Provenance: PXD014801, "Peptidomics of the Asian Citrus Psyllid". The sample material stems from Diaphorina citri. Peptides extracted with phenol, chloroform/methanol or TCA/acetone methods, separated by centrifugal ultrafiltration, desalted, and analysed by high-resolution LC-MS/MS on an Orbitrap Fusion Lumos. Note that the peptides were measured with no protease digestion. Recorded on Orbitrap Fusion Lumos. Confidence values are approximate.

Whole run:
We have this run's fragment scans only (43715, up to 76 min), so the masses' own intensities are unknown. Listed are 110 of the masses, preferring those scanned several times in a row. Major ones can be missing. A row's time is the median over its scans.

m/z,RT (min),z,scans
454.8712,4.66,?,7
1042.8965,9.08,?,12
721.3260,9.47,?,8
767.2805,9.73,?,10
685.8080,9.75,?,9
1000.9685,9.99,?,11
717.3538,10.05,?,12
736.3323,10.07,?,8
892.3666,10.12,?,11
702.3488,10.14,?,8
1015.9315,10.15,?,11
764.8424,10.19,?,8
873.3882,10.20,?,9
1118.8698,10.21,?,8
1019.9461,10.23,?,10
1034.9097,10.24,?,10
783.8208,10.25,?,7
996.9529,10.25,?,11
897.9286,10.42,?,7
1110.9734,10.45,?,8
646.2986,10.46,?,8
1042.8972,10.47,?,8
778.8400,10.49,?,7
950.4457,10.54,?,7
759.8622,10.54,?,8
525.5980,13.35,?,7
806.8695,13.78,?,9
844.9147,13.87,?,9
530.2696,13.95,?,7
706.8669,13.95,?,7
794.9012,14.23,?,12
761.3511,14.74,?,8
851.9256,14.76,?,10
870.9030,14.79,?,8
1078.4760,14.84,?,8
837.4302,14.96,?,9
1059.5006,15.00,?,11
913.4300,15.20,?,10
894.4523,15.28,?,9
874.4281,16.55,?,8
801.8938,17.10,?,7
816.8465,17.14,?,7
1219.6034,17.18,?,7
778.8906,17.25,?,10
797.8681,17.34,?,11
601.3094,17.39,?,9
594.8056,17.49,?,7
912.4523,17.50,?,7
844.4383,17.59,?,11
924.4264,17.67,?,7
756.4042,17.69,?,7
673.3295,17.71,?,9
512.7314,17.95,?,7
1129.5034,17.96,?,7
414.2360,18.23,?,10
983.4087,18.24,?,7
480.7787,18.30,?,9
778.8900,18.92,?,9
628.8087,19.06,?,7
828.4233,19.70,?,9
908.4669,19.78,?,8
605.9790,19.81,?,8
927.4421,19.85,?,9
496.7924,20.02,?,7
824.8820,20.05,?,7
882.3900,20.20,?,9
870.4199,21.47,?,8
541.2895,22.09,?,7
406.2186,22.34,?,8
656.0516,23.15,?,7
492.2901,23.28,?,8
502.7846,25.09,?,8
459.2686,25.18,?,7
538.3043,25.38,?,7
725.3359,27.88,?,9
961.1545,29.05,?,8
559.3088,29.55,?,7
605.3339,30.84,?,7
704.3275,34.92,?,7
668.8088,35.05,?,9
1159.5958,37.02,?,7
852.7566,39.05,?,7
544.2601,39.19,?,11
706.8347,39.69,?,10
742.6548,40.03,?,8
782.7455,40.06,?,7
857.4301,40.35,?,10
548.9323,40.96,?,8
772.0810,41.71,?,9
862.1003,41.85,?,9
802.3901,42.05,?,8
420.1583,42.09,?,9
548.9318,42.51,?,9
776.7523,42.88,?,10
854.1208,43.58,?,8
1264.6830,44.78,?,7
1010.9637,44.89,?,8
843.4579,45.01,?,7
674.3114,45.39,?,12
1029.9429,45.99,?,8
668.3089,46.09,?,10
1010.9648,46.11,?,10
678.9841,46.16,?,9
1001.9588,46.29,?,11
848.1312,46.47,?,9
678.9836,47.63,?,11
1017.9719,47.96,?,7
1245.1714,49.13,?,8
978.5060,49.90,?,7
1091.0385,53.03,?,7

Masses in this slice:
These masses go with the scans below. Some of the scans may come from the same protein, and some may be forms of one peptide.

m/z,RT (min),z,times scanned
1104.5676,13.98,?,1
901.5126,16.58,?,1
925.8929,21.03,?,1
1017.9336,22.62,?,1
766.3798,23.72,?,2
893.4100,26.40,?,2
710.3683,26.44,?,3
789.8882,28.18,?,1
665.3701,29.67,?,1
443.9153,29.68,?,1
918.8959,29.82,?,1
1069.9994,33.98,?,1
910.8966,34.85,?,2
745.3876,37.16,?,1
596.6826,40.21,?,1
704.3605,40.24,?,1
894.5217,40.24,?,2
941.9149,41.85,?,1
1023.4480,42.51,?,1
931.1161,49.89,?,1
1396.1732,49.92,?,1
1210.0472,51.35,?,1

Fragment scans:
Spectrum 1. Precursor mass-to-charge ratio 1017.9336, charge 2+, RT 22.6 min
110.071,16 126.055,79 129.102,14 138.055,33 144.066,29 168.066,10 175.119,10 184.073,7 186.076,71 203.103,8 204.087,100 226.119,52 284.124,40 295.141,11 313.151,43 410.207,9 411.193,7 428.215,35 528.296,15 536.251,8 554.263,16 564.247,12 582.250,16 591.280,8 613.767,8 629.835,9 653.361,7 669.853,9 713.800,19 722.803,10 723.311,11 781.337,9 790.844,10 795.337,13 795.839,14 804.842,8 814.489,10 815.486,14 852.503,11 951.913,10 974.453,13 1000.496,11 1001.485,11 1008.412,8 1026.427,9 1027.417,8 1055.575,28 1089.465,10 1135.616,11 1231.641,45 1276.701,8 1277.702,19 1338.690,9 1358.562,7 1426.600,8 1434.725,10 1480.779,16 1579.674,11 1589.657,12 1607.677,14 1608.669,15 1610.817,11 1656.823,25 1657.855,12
First choice: EDLSHPSHADHMSYPQSP
Certainty: strong, 90%
From: AstB (A0A2U9PFQ0)
Ions assigned:
110.071 → imm H
203.103 → y2
313.151 → y3-H2O
410.207 → y4-H2O
411.193 → y4-NH3
428.215 → y4
554.263 → a5
564.247 → b5-H2O
582.250 → b5
591.280 → y5
613.767 → b11 2+
713.800 → b13-H2O 2+
722.803 → b13 2+
723.311 → b13 2+ 13C
795.337 → b14-H2O 2+
795.839 → y14 2+
1089.465 → b10
1426.600 → b13-H2O
1579.674 → a14
1589.657 → b14-H2O
1607.677 → b14
1608.669 → b14 13C

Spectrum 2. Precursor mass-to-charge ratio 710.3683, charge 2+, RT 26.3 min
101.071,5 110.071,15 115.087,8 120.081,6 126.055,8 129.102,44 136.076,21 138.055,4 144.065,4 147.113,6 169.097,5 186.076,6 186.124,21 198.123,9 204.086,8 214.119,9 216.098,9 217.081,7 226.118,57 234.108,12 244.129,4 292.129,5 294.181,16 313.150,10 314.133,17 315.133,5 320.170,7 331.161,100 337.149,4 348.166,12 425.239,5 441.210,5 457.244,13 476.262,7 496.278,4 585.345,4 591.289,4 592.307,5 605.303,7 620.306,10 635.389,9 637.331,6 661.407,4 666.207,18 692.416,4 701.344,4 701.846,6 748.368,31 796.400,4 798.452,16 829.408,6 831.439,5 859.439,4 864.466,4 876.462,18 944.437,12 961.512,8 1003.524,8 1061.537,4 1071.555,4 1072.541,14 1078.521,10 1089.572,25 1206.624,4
First choice: NVKPPVYYQPQS
Certainty: very strong, 99%
From: Uncharacterized protein LOC103508462 isoform X1 (LOC103508462, A0A3Q0IWU5)
Ions assigned:
101.071 → imm Q
136.076 → imm Y
186.124 → a2
198.123 → internal QP-CO
214.119 → b2
216.098 → y2-H2O
217.081 → y2-NH3
226.118 → internal QP
234.108 → y2
292.129 → internal YQ
294.181 → internal PPV
313.150 → y3-H2O
314.133 → y3-NH3
331.161 → y3
441.210 → y4-H2O
457.244 → internal PPVY
620.306 → internal PPVYY
635.389 → b6
701.846 → precursor-NH3 2+
748.368 → internal PPVYYQ
798.452 → b7
961.512 → b8
1071.555 → b9-H2O
1072.541 → b9-NH3
1078.521 → y9
1089.572 → b9
1206.624 → y10

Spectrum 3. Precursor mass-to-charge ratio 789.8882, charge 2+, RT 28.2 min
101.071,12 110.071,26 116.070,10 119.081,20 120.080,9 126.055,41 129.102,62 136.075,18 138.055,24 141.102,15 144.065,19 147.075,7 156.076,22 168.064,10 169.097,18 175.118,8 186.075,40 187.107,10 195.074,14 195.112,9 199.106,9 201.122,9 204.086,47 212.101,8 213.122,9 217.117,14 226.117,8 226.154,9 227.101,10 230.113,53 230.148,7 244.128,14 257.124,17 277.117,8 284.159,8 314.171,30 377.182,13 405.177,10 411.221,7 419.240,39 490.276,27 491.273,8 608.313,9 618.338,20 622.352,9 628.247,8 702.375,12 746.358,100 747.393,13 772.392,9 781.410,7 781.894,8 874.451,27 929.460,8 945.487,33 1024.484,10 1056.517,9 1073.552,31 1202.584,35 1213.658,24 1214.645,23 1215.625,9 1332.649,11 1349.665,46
First choice: TQFEQAQQQAPRF
Certainty: very strong, 99%
From: Secretory carrier-associated membrane protein (LOC103509284, A0A3Q0IT75)
Ions assigned:
101.071 → imm Q
120.080 → imm F
212.101 → b2-H2O
230.113 → b2
377.182 → b3
405.177 → internal QFE
419.240 → y3
490.276 → y4
618.338 → y5
874.451 → y7
945.487 → y8
1056.517 → y9-NH3
1073.552 → y9
1202.584 → y10
1332.649 → y11-NH3
1349.665 → y11

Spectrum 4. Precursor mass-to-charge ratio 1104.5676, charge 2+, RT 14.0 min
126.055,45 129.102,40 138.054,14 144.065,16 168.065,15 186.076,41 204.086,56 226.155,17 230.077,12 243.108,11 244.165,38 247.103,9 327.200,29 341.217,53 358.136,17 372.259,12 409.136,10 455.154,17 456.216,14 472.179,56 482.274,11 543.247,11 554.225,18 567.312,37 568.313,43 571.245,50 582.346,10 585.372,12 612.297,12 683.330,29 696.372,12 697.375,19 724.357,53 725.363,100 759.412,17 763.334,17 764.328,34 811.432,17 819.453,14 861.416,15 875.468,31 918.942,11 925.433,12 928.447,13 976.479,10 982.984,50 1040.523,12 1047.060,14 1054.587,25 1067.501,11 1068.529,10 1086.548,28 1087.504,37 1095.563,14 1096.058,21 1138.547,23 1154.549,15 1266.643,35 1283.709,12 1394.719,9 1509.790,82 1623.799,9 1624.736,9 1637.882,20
First choice: DNQNVKPETQPKEDAAAKPK
Certainty: very strong, 99%
From: Histone H1-III-like (LOC113468330, A0A3Q0IXJ2)
Ions assigned:
129.102 → y1-H2O
226.155 → y2-H2O
230.077 → b2
244.165 → y2
358.136 → b3
372.259 → y3
455.154 → b4-NH3
472.179 → b4
554.225 → b5-NH3
571.245 → b5
585.372 → y6
612.297 → internal PKEDAA
811.432 → y8-H2O
819.453 → y15 2+
918.942 → b17 2+
925.433 → b8
982.984 → b18 2+
1047.060 → y19 2+
1054.587 → y10
1095.563 → precursor-H2O 2+
1096.058 → precursor-NH3 2+
1154.549 → b10
1283.709 → y12
1394.719 → y13-H2O
1509.790 → y14
1637.882 → y15

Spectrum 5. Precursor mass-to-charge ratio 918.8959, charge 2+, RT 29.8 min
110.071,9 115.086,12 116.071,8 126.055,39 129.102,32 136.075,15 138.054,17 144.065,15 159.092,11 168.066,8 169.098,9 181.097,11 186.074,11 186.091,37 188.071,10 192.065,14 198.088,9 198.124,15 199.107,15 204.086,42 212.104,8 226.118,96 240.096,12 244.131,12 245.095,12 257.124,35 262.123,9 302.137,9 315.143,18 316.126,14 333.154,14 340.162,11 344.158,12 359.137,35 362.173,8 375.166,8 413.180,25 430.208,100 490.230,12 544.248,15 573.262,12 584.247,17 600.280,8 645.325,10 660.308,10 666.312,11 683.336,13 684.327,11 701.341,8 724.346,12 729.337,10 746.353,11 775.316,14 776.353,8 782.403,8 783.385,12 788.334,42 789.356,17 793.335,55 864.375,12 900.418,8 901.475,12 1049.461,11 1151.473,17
First choice: NAAPTYGATSDPM(ox)NPQW
Certainty: strong, 90%
From: DnaJ homolog subfamily C member 5 isoform X1 (LOC103514041, A0A1S3D9B3)
Ions assigned:
136.075 → imm Y
159.092 → imm W
186.091 → b2
240.096 → b3-NH3
257.124 → b3
315.143 → y2-H2O
316.126 → y2-NH3
333.154 → y2
340.162 → internal NPQ
344.158 → internal PTY-H2O
359.137 → internal PM(ox)N
362.173 → internal PTY
413.180 → y3-NH3
430.208 → y3
490.230 → internal PTYGA
544.248 → y4
584.247 → internal PM(ox)NPQ
600.280 → b6-H2O
746.353 → b8
788.334 → y6
1049.461 → b11

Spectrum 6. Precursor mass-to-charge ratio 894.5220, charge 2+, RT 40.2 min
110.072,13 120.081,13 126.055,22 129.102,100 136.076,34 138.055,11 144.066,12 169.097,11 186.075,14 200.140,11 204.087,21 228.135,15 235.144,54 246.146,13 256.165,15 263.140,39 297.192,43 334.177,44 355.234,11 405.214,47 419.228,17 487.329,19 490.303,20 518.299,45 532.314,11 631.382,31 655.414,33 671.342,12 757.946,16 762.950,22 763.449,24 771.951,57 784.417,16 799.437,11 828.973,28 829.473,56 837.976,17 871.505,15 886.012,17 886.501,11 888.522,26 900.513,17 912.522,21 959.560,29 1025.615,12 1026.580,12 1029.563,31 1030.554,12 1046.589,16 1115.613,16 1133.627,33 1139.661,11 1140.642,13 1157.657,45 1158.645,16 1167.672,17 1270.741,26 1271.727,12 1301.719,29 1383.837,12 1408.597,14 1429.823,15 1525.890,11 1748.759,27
First choice: YVAALLKEASSPAKINI
Certainty: very strong, 99%
From: Uncharacterized protein LOC103508462 isoform X1 (LOC103508462, A0A3Q0IWU5)
Ions assigned:
136.076 → imm Y
169.097 → internal PA
200.140 → internal AK
228.135 → y2-H2O
235.144 → a2
246.146 → y2
256.165 → internal AAL
263.140 → b2
297.192 → internal PAK
334.177 → b3
355.234 → internal VAAL
405.214 → b4
487.329 → y4
490.303 → a5
518.299 → b5
631.382 → b6
655.414 → y6
762.950 → b15-H2O 2+
763.449 → y15 2+
771.951 → b15 2+
828.973 → b16 2+
829.473 → y8
871.505 → b8-NH3
886.012 → precursor-NH3 2+
888.522 → b8
900.513 → y9
959.560 → b9
1029.563 → y10
1046.589 → b10
1115.613 → b11-H2O
1133.627 → b11
1139.661 → y11-H2O
1140.642 → y11-NH3
1157.657 → y11
1270.741 → y12
1301.719 → b13
1383.837 → y13
1429.823 → b14
1525.890 → y15

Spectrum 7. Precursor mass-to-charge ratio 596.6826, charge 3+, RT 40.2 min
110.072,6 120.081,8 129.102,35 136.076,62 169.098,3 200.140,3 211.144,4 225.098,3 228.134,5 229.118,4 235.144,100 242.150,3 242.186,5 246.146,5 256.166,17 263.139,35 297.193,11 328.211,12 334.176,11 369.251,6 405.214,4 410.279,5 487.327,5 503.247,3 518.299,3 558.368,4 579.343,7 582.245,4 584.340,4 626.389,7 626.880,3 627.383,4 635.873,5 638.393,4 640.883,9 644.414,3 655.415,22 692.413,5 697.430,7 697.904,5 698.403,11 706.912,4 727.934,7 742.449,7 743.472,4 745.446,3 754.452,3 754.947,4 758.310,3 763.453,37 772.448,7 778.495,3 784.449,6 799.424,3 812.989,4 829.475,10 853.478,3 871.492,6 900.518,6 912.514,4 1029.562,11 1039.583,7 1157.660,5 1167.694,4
Same neutral mass as scan 6, in a different charge state and at about the same time. Shared peaks include that scan's y2, y4, y6, y8, y9, y10, y11 and y15 2+.
First choice: YVAALLKEASSPAKINI
Certainty: very strong, 99%
From: Uncharacterized protein LOC103508462 isoform X1 (LOC103508462, A0A3Q0IWU5)
Ions assigned:
136.076 → imm Y
169.098 → internal PA
200.140 → internal AK
228.134 → y2-H2O
229.118 → y2-NH3
235.144 → a2
242.150 → internal VAA
242.186 → internal LK
246.146 → y2
256.166 → internal AAL
263.139 → b2
297.193 → internal PAK
328.211 → y6 2+
334.176 → b3
369.251 → internal AALL
405.214 → b4
410.279 → internal PAKI
487.327 → y4
518.299 → b5
558.368 → y5
635.873 → y12 2+
638.393 → y6-NH3
655.415 → y6
692.413 → y13 2+
727.934 → y14 2+
742.449 → y7
754.452 → y15-H2O 2+
754.947 → y15-NH3 2+
763.453 → y15 2+
812.989 → y16 2+
829.475 → y8
871.492 → b8-NH3
900.518 → y9
1029.562 → y10
1157.660 → y11

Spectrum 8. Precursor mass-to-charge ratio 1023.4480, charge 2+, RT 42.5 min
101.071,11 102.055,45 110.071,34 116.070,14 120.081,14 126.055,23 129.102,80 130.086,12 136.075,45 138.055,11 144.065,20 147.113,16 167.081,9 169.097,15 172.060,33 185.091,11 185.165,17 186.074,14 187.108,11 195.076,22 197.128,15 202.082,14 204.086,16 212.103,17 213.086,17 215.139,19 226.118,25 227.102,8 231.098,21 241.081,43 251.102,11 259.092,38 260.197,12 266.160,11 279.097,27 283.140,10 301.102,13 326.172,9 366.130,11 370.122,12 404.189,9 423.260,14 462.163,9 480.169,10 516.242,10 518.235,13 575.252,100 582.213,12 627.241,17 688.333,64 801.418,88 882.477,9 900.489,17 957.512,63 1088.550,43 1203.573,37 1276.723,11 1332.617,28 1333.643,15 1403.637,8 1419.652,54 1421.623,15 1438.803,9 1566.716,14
First choice: YDSNFSEDMGVLLGNNRD
Certainty: very strong, 99%
From: Uncharacterized protein LOC103508462 isoform X1 (LOC103508462, A0A3Q0IWU5)
Ions assigned:
102.055 → imm E
120.081 → imm F
136.075 → imm Y
202.082 → internal SN
251.102 → a2
279.097 → b2
366.130 → b3
404.189 → y3
462.163 → b4-H2O
480.169 → b4
518.235 → y4
575.252 → y5
627.241 → b5
688.333 → y6
801.418 → y7
882.477 → y8-H2O
900.489 → y8
957.512 → y9
1088.550 → y10
1203.573 → y11
1332.617 → y12
1419.652 → y13
1566.716 → y14

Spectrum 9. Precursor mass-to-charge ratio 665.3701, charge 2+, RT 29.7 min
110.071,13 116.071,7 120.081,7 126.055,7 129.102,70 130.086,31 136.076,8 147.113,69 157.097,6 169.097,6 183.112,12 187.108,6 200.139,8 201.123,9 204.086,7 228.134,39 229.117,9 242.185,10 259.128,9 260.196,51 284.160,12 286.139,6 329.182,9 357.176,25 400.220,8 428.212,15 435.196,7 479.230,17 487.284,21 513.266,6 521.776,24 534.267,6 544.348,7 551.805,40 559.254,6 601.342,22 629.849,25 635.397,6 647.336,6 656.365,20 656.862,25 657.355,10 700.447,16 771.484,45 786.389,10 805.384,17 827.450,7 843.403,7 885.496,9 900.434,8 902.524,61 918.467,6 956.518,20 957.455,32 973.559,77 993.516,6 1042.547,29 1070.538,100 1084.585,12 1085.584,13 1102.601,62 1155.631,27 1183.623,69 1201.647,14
First choice: AGVEAMARNGLLK
Certainty: very strong, 99%
From: Uncharacterized protein LOC103508462 isoform X1 (LOC103508462, A0A3Q0IWU5)
Ions assigned:
129.102 → y1-H2O
130.086 → y1-NH3
147.113 → y1
157.097 → internal GV
200.139 → a3
201.123 → internal VE-CO
228.134 → b3
229.117 → internal VE
242.185 → y2-H2O
260.196 → y2
286.139 → internal GVE
329.182 → a4
357.176 → b4
400.220 → a5
428.212 → b5
479.230 → b10 2+
487.284 → y9 2+
544.348 → y5
551.805 → y10 2+
559.254 → b6
601.342 → y11 2+
629.849 → y12 2+
656.365 → precursor-H2O 2+
656.862 → precursor-H2O 2+ 13C
700.447 → y6
771.484 → y7
786.389 → b8
885.496 → y8-NH3
900.434 → b9
902.524 → y8
957.455 → b10
973.559 → y9
1042.547 → a11
1070.538 → b11
1084.585 → y10-H2O
1085.584 → y10-NH3
1102.601 → y10
1155.631 → a12
1183.623 → b12

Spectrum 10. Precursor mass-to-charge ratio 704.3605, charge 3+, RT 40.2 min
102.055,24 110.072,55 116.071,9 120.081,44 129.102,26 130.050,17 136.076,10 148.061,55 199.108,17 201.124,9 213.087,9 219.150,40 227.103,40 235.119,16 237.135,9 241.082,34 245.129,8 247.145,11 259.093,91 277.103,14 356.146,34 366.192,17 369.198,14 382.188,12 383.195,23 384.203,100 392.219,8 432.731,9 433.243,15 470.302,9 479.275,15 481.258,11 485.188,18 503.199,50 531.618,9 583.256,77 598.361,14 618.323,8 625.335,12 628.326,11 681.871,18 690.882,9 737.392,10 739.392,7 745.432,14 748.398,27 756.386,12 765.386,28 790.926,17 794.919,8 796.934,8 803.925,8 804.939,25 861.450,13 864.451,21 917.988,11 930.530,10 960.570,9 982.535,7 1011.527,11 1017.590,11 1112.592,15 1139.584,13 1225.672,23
First choice: FVHPFHVFQKLDLPEEE
Certainty: very strong, 99%
From: Uncharacterized protein LOC103508462 isoform X1 (LOC103508462, A0A3Q0IWU5)
Ions assigned:
102.055 → imm E
110.072 → imm H
120.081 → imm F
130.050 → y1-H2O
148.061 → y1
199.108 → internal PE-CO
219.150 → a2
227.103 → internal PE
235.119 → internal HP
237.135 → internal VH
245.129 → internal PF
247.145 → b2
259.093 → y2-H2O
277.103 → y2
356.146 → internal PEE
366.192 → b3-H2O
382.188 → internal HPF
383.195 → b6 2+
384.203 → b3
432.731 → b7 2+
470.302 → internal KLDL
481.258 → b4
485.188 → y4-H2O
503.199 → y4
625.335 → b10-H2O 2+
628.326 → b5
690.882 → b11 2+
737.392 → a6
739.392 → b12-H2O 2+
748.398 → b12 2+
756.386 → internal PFHVFQ
765.386 → b6
804.939 → b13 2+
864.451 → b7
917.988 → b15 2+
1011.527 → b8
1139.584 → b9

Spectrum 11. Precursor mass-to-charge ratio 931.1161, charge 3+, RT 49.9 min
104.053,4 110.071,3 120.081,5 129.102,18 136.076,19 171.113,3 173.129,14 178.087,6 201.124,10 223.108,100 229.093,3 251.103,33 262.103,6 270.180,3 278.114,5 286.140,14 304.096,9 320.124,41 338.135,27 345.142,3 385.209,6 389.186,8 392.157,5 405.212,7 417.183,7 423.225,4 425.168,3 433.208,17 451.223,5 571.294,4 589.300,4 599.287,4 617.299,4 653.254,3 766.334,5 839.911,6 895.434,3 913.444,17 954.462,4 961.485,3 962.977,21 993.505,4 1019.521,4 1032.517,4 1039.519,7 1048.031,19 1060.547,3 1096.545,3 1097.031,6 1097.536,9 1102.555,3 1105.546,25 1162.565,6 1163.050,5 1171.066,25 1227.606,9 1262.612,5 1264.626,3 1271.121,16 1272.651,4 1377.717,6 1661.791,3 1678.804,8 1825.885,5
First choice: SYSLMDGIVFGEDLRDKVLNNYNE
Certainty: very strong, 99%
From: Uncharacterized protein LOC103508462 isoform X1 (LOC103508462, A0A3Q0IWU5)
Ions assigned:
104.053 → imm M
120.081 → imm F
136.076 → imm Y
171.113 → internal GI
173.129 → internal SL-CO
201.124 → internal SL
223.108 → a2
229.093 → internal NN
251.103 → b2
262.103 → y2
270.180 → internal GIV
278.114 → internal NY
286.140 → internal DGI
304.096 → internal MDG
320.124 → b3-H2O
338.135 → b3
385.209 → internal DGIV
392.157 → internal NNY
417.183 → internal LMDG
423.225 → a4
425.168 → y3
433.208 → b4-H2O
451.223 → b4
653.254 → y5
766.334 → y6
839.911 → y14 2+
913.444 → y15 2+
954.462 → y16-NH3 2+
962.977 → y16 2+
993.505 → y8
1019.521 → y17 2+
1039.519 → y18-NH3 2+
1048.031 → y18 2+
1096.545 → y19-H2O 2+
1097.031 → y19-NH3 2+
1097.536 → y19-NH3 2+ 13C
1105.546 → y19 2+
1171.066 → y20 2+
1227.606 → y21 2+
1262.612 → y22-NH3 2+
1264.626 → y10
1271.121 → y22 2+
1377.717 → y11
1661.791 → y14-NH3
1678.804 → y14
1825.885 → y15

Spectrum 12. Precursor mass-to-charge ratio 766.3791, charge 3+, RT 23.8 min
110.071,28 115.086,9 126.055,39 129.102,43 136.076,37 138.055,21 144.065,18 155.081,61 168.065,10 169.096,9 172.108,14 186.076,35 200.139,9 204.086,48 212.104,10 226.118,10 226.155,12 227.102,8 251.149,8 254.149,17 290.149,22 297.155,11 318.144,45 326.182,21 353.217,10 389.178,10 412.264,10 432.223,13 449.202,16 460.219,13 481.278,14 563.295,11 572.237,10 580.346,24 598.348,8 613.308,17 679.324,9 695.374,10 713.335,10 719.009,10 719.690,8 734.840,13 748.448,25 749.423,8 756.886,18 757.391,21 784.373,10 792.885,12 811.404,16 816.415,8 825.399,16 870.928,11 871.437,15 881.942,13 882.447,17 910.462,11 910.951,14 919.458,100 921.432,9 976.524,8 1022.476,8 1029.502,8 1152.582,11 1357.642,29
First choice: AAPGYPGVVQPTHTHAYSHHLG
Certainty: strong, 90%
From: Uncharacterized protein LOC103514701 (LOC103514701, A0A1S3DAI4)
Ions assigned:
110.071 → imm H
115.086 → a2
136.076 → imm Y
226.118 → internal APG
254.149 → internal PGV
297.155 → b4
318.144 → internal PGY
326.182 → y3
353.217 → internal PGVV
432.223 → a5
460.219 → b5
481.278 → internal PGVVQ
679.324 → y12 2+
713.335 → y6
734.840 → y13-NH3 2+
784.373 → y7
870.928 → y16 2+
871.437 → y16 2+ 13C
910.462 → y17-H2O 2+
910.951 → y17-NH3 2+
919.458 → y17 2+
921.432 → y8
1022.476 → y9
1029.502 → y19 2+
1357.642 → y12

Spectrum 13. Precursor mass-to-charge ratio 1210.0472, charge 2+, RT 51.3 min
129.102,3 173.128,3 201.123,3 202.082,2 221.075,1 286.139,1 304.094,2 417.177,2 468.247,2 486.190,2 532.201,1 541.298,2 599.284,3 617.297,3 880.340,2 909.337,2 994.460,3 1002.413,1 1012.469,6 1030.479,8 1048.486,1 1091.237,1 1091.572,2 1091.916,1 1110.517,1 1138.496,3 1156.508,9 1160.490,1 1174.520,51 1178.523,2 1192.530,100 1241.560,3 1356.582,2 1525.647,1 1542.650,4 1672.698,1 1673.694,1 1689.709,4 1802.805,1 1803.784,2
First choice: SLLDGMIFGEDMRQYLQSNSD
Certainty: strong, 90%
From: Uncharacterized protein LOC103508462 isoform X1 (LOC103508462, A0A3Q0IWU5)
Ions assigned:
173.128 → a2
201.123 → b2
221.075 → y2
468.247 → b5-H2O
532.201 → y5-H2O
599.284 → b6-H2O
617.297 → b6
1110.517 → y9
1178.523 → b11
1241.560 → y10
1356.582 → y11
1525.647 → y13-NH3
1542.650 → y13
1672.698 → y14-NH3
1673.694 → y14-NH3 13C
1689.709 → y14
1802.805 → y15

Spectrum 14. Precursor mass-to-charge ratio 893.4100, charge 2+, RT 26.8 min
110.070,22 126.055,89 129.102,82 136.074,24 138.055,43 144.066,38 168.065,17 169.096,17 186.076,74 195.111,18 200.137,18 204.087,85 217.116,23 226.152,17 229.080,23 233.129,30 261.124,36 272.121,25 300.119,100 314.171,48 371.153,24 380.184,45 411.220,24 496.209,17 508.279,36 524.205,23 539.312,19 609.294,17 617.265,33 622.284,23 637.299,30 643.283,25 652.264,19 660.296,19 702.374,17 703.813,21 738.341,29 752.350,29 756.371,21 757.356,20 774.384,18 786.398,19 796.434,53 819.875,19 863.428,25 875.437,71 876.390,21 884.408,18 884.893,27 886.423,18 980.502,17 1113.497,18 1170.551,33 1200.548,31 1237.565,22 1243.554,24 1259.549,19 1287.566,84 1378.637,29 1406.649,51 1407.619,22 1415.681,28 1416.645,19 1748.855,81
First choice: (ac)-ADAAKSSGRPMEYPYT
Certainty: very strong, 99%
From: Uncharacterized protein LOC103511547 (LOC103511547, A0A1S4EEK5)
Ions assigned:
136.074 → imm Y
229.080 → b2
272.121 → a3
300.119 → b3
371.153 → b4
380.184 → y3
622.284 → b12 2+
703.813 → b13 2+
752.350 → b14 2+
884.408 → precursor-H2O 2+
884.893 → precursor-NH3 2+
886.423 → b9
1113.497 → y9
1200.548 → y10
1243.554 → b12
1287.566 → y11
1378.637 → a13
1406.649 → b13
1415.681 → y12

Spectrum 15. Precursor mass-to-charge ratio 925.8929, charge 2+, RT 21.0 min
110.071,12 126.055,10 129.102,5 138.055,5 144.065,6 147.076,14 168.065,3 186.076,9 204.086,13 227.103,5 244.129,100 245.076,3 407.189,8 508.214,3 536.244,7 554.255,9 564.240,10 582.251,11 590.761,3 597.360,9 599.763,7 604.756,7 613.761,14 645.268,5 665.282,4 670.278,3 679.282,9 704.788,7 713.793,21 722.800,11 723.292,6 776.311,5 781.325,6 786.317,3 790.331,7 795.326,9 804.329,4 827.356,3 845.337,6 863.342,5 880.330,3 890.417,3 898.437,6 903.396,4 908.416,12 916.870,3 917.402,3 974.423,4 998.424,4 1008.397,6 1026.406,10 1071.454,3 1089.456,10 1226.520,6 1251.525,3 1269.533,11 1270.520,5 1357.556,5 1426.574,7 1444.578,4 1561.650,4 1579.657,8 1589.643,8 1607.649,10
Relative to scan 1, this peptide measures about 184.08 Da lighter. The peaks in common include that scan's b5, b10, b11 2+, b13 2+ and b14. Moved by the same mass: scan 1's y4 to 244.129 (y2 here), y5 to 407.189 (y3 here).
First choice: EDLSHPSHADHMSYPQ
Certainty: very strong, 99%
From: AstB (A0A2U9PFQ0)
Ions assigned:
110.071 → imm H
147.076 → y1
227.103 → y2-NH3
244.129 → y2
245.076 → b2
407.189 → y3
508.214 → internal PSHAD
554.255 → a5
564.240 → b5-H2O
582.251 → b5
604.756 → b11-H2O 2+
613.761 → b11 2+
645.268 → internal PSHADH
670.278 → b12-H2O 2+
679.282 → b12 2+
713.793 → b13-H2O 2+
722.800 → b13 2+
795.326 → b14-H2O 2+
804.329 → b14 2+
903.396 → b8
974.423 → b9
1071.454 → b10-H2O
1089.456 → b10
1226.520 → b11
1251.525 → y11-H2O
1269.533 → y11
1357.556 → b12
1426.574 → b13-H2O
1444.578 → b13
1579.657 → a14
1589.643 → b14-H2O
1607.649 → b14

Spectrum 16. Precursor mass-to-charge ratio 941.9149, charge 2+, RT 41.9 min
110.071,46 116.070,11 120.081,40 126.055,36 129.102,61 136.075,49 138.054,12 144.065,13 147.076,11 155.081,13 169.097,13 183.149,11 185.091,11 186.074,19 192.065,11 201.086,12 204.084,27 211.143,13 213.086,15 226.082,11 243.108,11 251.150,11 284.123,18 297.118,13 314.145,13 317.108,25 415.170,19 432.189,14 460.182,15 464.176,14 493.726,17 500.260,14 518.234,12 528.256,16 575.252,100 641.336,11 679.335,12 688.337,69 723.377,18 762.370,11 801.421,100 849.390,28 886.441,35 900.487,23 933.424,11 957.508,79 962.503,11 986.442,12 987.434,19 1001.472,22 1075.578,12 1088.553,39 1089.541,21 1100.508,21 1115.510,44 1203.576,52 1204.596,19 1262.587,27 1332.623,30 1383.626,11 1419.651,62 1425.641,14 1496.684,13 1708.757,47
Compared with scan 8, this peptide measures about 163.07 Da lighter. Recurring here: that scan's y6, y7, y8, y9, y10, y11, y12 and y13. Shifted by that mass: scan 8's b4 to 317.108 (b3 here), b5 to 464.176 (b4 here).
First choice: DSNFSEDMGVLLGNNRD
Certainty: very strong, 99%
From: Uncharacterized protein LOC103508462 isoform X1 (LOC103508462, A0A3Q0IWU5)
Ions assigned:
120.081 → imm F
317.108 → b3
464.176 → b4
518.234 → y4
575.252 → y5
688.337 → y6
801.421 → y7
900.487 → y8
957.508 → y9
1088.553 → y10
1203.576 → y11
1332.623 → y12
1419.651 → y13
Apparently also in the isolation window: QNAYLYNHIPDAYFNDYSRYLGQ/3 at m/z 942.44, with y1 147.076, b2 243.108, b3 314.145, y6 723.377, y7 886.441, y8 1001.472, y9 1115.510, y11 1425.641, y12 1496.684, y14 1708.757

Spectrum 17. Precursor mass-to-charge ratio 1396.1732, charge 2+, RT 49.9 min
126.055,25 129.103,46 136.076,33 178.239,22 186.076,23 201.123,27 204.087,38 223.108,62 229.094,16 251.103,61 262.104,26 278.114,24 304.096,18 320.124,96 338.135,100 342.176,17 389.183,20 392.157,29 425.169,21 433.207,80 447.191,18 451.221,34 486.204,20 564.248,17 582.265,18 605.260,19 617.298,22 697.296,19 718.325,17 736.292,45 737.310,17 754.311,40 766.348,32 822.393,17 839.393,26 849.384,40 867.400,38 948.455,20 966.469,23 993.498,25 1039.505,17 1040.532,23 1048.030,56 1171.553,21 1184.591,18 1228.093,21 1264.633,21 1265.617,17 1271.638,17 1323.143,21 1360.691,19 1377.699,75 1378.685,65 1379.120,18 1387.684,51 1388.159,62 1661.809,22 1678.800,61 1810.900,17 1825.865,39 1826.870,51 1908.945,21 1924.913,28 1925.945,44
Same neutral mass as scan 11, at another charge and at about the same time. Recurring here: that scan's y3, y6, y8, y10, y11, y14, y15 and y18 2+.
First choice: SYSLMDGIVFGEDLRDKVLNNYNE
Certainty: very strong, 99%
From: Uncharacterized protein LOC103508462 isoform X1 (LOC103508462, A0A3Q0IWU5)
Ions assigned:
136.076 → imm Y
201.123 → internal SL
223.108 → a2
229.094 → internal NN
251.103 → b2
262.104 → y2
278.114 → internal NY
304.096 → internal MDG
320.124 → b3-H2O
338.135 → b3
342.176 → internal LNN
392.157 → internal NNY
425.169 → y3
433.207 → b4-H2O
447.191 → internal SLMD
451.221 → b4
564.248 → b5-H2O
582.265 → b5
697.296 → b6
736.292 → b7-H2O
754.311 → b7
766.348 → y6
849.384 → b8-H2O
867.400 → b8
948.455 → b9-H2O
966.469 → b9
993.498 → y8
1039.505 → y18-NH3 2+
1048.030 → y18 2+
1264.633 → y10
1265.617 → b22 2+
1360.691 → y11-NH3
1377.699 → y11
1661.809 → y14-NH3
1678.800 → y14
1825.865 → y15
1826.870 → y15 13C
1908.945 → b17-H2O
1924.913 → y16

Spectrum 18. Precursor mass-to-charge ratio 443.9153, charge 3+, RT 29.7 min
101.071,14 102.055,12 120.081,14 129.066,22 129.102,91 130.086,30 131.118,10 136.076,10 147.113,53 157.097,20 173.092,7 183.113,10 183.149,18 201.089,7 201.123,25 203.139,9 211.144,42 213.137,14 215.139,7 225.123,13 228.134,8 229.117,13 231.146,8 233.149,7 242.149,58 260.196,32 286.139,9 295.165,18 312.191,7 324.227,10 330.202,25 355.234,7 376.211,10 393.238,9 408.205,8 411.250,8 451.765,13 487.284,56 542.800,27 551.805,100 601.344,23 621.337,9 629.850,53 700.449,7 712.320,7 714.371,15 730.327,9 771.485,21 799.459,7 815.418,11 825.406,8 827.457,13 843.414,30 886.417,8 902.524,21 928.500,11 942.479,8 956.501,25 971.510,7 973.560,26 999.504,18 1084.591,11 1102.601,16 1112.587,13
Same neutral mass as scan 9, at another charge and at about the same time. Recurring here: scan 9's y7, y8, y9, y9 2+, y10, y10 2+, y11 2+ and y12 2+.
First choice: AGVEAMARNGLLK
Certainty: very strong, 99%
From: Uncharacterized protein LOC103508462 isoform X1 (LOC103508462, A0A3Q0IWU5)
Ions assigned:
101.071 → a2
102.055 → imm E
129.066 → b2
129.102 → y1-H2O
130.086 → y1-NH3
147.113 → y1
157.097 → internal GV
173.092 → internal EA-CO
201.089 → internal EA
201.123 → internal VE-CO
228.134 → b3
229.117 → internal VE
260.196 → y2
286.139 → internal GVE
451.765 → y8 2+
487.284 → y9 2+
542.800 → y10-H2O 2+
551.805 → y10 2+
601.344 → y11 2+
621.337 → y12-NH3 2+
629.850 → y12 2+
700.449 → y6
771.485 → y7
902.524 → y8
973.560 → y9
1084.591 → y10-H2O
1102.601 → y10

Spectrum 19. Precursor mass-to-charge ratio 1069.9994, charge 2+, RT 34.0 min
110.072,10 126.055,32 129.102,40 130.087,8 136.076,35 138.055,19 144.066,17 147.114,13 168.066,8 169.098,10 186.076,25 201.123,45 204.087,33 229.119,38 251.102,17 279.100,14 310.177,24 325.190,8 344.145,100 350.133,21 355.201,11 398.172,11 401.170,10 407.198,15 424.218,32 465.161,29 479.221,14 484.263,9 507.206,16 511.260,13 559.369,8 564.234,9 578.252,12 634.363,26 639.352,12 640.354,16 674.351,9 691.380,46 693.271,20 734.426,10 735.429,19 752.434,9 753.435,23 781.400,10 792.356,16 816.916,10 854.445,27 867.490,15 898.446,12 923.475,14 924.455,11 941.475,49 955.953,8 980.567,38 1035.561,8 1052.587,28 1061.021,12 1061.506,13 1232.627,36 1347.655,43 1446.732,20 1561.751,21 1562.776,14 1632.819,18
First choice: DLDYADVDYKSYGPINYK
Certainty: very strong, 99%
From: Uncharacterized protein LOC103513120 (LOC103513120, A0A1S4EGJ0)
Ions assigned:
129.102 → y1-H2O
130.087 → y1-NH3
136.076 → imm Y
147.114 → y1
201.123 → a2
229.119 → b2
251.102 → internal SY
279.100 → internal DY
310.177 → y2
325.190 → internal PIN
344.145 → b3
350.133 → internal DYA
401.170 → internal ADVD
407.198 → y3-NH3
424.218 → y3
465.161 → internal DYAD
507.206 → b4
578.252 → b5
634.363 → y5
674.351 → y6-NH3
691.380 → y6
693.271 → b6
792.356 → b7
854.445 → y7
898.446 → y15 2+
923.475 → y8-H2O
924.455 → y8-NH3
941.475 → y8
955.953 → y16 2+
1061.506 → precursor-NH3 2+
1232.627 → y10
1347.655 → y11
1446.732 → y12
1561.751 → y13
1632.819 → y14

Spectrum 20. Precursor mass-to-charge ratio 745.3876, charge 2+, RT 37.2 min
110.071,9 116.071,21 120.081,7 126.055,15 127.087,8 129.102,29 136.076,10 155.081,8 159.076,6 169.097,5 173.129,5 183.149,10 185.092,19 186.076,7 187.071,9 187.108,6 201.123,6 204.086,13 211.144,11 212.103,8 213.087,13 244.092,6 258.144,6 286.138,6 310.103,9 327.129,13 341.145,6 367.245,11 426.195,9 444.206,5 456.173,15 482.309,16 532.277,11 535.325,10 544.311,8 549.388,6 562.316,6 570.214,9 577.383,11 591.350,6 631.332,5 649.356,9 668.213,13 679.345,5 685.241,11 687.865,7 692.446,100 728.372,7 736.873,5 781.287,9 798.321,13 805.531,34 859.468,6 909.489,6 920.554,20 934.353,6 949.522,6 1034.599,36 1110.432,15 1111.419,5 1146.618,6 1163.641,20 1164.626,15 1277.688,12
First choice: DPNENDLPIRPIP
Certainty: very strong, 99%
From: Uncharacterized protein LOC103510411 isoform X1 (LOC103510411, A0A1S4ED84)
Ions assigned:
116.071 → y1
185.092 → a2
211.144 → y2-H2O
212.103 → internal PN
213.087 → b2
244.092 → internal NE
310.103 → b3-NH3
327.129 → b3
341.145 → internal PNE
367.245 → internal PIR
456.173 → b4
482.309 → y4
570.214 → b5
577.383 → internal PIRPI
668.213 → b6-NH3
679.345 → b12-NH3 2+
685.241 → b6
692.446 → y6
736.873 → precursor-NH3 2+
798.321 → b7
805.531 → y7
920.554 → y8
1034.599 → y9
1146.618 → y10-NH3
1163.641 → y10
1277.688 → y11

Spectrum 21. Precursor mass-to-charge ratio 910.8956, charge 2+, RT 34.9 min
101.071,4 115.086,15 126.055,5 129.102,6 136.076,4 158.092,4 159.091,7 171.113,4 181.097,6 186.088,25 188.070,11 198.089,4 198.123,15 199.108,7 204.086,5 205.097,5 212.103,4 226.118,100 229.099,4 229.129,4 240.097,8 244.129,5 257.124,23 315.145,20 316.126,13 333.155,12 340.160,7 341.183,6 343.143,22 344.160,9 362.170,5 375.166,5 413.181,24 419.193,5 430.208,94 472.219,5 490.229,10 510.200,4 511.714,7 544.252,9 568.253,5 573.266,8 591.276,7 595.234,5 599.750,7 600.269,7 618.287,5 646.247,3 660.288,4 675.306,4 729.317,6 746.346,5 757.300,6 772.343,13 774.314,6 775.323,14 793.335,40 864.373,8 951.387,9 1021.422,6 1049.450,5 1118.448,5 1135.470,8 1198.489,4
Relative to scan 5, the neutral mass is about 16.00 Da lighter. Recurring here: that scan's b2, b3, b8, b11, y2, y3 and y4. Moved by the same mass: scan 5's y6 to 772.343.
First choice: NAAPTYGATSDPMNPQW
Certainty: very strong, 99%
From: DnaJ homolog subfamily C member 5 isoform X1 (LOC103514041, A0A1S3D9B3)
Ions assigned:
101.071 → imm Q
136.076 → imm Y
158.092 → a2
159.091 → imm W
186.088 → b2
205.097 → y1
229.129 → a3
240.097 → b3-NH3
257.124 → b3
315.145 → y2-H2O
316.126 → y2-NH3
333.155 → y2
340.160 → internal NPQ
341.183 → internal AAPT
343.143 → internal PMN
344.160 → internal PTY-H2O
362.170 → internal PTY
413.181 → y3-NH3
419.193 → internal PTYG
430.208 → y3
490.229 → internal PTYGA
544.252 → y4
568.253 → internal PMNPQ
591.276 → internal PTYGAT
618.287 → b6
675.306 → b7
729.317 → b8-NH3
746.346 → b8
772.343 → y6
1049.450 → b11

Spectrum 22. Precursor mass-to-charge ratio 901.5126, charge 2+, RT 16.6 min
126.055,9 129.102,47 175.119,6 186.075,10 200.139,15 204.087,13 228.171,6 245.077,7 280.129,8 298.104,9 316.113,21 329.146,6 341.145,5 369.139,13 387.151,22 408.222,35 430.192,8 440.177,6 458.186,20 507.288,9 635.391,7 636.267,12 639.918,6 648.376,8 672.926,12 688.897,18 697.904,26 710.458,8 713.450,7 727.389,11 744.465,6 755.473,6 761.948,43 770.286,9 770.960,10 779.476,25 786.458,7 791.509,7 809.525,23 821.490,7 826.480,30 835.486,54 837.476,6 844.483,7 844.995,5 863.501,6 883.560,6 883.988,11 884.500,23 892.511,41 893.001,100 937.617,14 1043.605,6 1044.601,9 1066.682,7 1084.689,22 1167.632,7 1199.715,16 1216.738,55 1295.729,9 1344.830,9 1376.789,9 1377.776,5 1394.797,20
First choice: EDAAAKPKKVEKVKFN
Certainty: very strong, 99%
From: Histone H1-III-like (LOC113468330, A0A3Q0IXJ2)
Ions assigned:
200.139 → internal AK
228.171 → internal KV
245.077 → b2
280.129 → y2
298.104 → b3-H2O
316.113 → b3
329.146 → internal DAAA
369.139 → b4-H2O
387.151 → b4
408.222 → y3
430.192 → a5
440.177 → b5-H2O
458.186 → b5
507.288 → y4
635.391 → y5
648.376 → b12 2+
672.926 → y11 2+
688.897 → b13-H2O 2+
697.904 → b13 2+
710.458 → internal PKKVEK
761.948 → b14 2+
770.960 → y14-NH3 2+
779.476 → y14 2+
826.480 → b15-H2O 2+
835.486 → b15 2+
863.501 → y7
892.511 → precursor-H2O 2+
893.001 → precursor-NH3 2+
1167.632 → b11
1199.715 → y10-NH3
1216.738 → y10
1295.729 → b12
1344.830 → y11
1376.789 → b13-H2O
1377.776 → b13-NH3
1394.797 → b13

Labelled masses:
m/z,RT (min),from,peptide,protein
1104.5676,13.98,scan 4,DNQNVKPETQPKEDAAAKPK,Histone H1-III-like (A0A3Q0IXJ2)
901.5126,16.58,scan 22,EDAAAKPKKVEKVKFN,Histone H1-III-like (A0A3Q0IXJ2)
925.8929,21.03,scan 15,EDLSHPSHADHMSYPQ,AstB (A0A2U9PFQ0)
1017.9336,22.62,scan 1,EDLSHPSHADHMSYPQSP,AstB (A0A2U9PFQ0)
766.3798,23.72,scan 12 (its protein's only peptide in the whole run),AAPGYPGVVQPTHTHAYSHHLG,Uncharacterized protein LOC103514701 (A0A1S3DAI4) (rests on one peptide)
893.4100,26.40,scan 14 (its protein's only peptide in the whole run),(ac)-ADAAKSSGRPMEYPYT,Uncharacterized protein LOC103511547 (A0A1S4EEK5) (rests on one peptide)
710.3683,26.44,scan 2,NVKPPVYYQPQS,Uncharacterized protein LOC103508462 isoform X1 (A0A3Q0IWU5)
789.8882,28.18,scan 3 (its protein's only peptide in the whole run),TQFEQAQQQAPRF,Secretory carrier-associated membrane protein (A0A3Q0IT75) (rests on one peptide)
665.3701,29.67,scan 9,AGVEAMARNGLLK,Uncharacterized protein LOC103508462 isoform X1 (A0A3Q0IWU5)
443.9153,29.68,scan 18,AGVEAMARNGLLK,Uncharacterized protein LOC103508462 isoform X1 (A0A3Q0IWU5)
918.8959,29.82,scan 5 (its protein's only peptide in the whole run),NAAPTYGATSDPM(ox)NPQW,DnaJ homolog subfamily C member 5 isoform X1 (A0A1S3D9B3) (rests on one peptide)
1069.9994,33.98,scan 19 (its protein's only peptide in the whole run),DLDYADVDYKSYGPINYK,Uncharacterized protein LOC103513120 (A0A1S4EGJ0) (rests on one peptide)
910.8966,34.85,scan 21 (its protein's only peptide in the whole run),NAAPTYGATSDPMNPQW,DnaJ homolog subfamily C member 5 isoform X1 (A0A1S3D9B3) (rests on one peptide)
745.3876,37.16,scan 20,DPNENDLPIRPIP,Uncharacterized protein LOC103510411 isoform X1 (A0A1S4ED84)
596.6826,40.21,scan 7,YVAALLKEASSPAKINI,Uncharacterized protein LOC103508462 isoform X1 (A0A3Q0IWU5)
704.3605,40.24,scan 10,FVHPFHVFQKLDLPEEE,Uncharacterized protein LOC103508462 isoform X1 (A0A3Q0IWU5)
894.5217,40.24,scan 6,YVAALLKEASSPAKINI,Uncharacterized protein LOC103508462 isoform X1 (A0A3Q0IWU5)
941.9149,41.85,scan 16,DSNFSEDMGVLLGNNRD,Uncharacterized protein LOC103508462 isoform X1 (A0A3Q0IWU5)
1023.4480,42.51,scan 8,YDSNFSEDMGVLLGNNRD,Uncharacterized protein LOC103508462 isoform X1 (A0A3Q0IWU5)
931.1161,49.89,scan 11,SYSLMDGIVFGEDLRDKVLNNYNE,Uncharacterized protein LOC103508462 isoform X1 (A0A3Q0IWU5)
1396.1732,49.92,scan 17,SYSLMDGIVFGEDLRDKVLNNYNE,Uncharacterized protein LOC103508462 isoform X1 (A0A3Q0IWU5)
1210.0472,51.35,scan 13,SLLDGMIFGEDMRQYLQSNSD,Uncharacterized protein LOC103508462 isoform X1 (A0A3Q0IWU5)

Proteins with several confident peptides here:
- Scans 1 and 15: 2 peptides of AstB (A0A2U9PFQ0). These scans cover residues 23-40 of its 218 residues.
- Scans 2, 6, 7, 8, 9, 10, 11, 13, 16, 17 and 18: 8 peptides of Uncharacterized protein LOC103508462 isoform X1 (LOC103508462, A0A3Q0IWU5). These scans cover residues 57-68, 71-87, 109-129, 132-149, 246-269, 346-358 and 500-516 of its 642 residues.
- Scans 4 and 22: 2 peptides of Histone H1-III-like (LOC113468330, A0A3Q0IXJ2). These scans cover residues 68-95 of its 114 residues.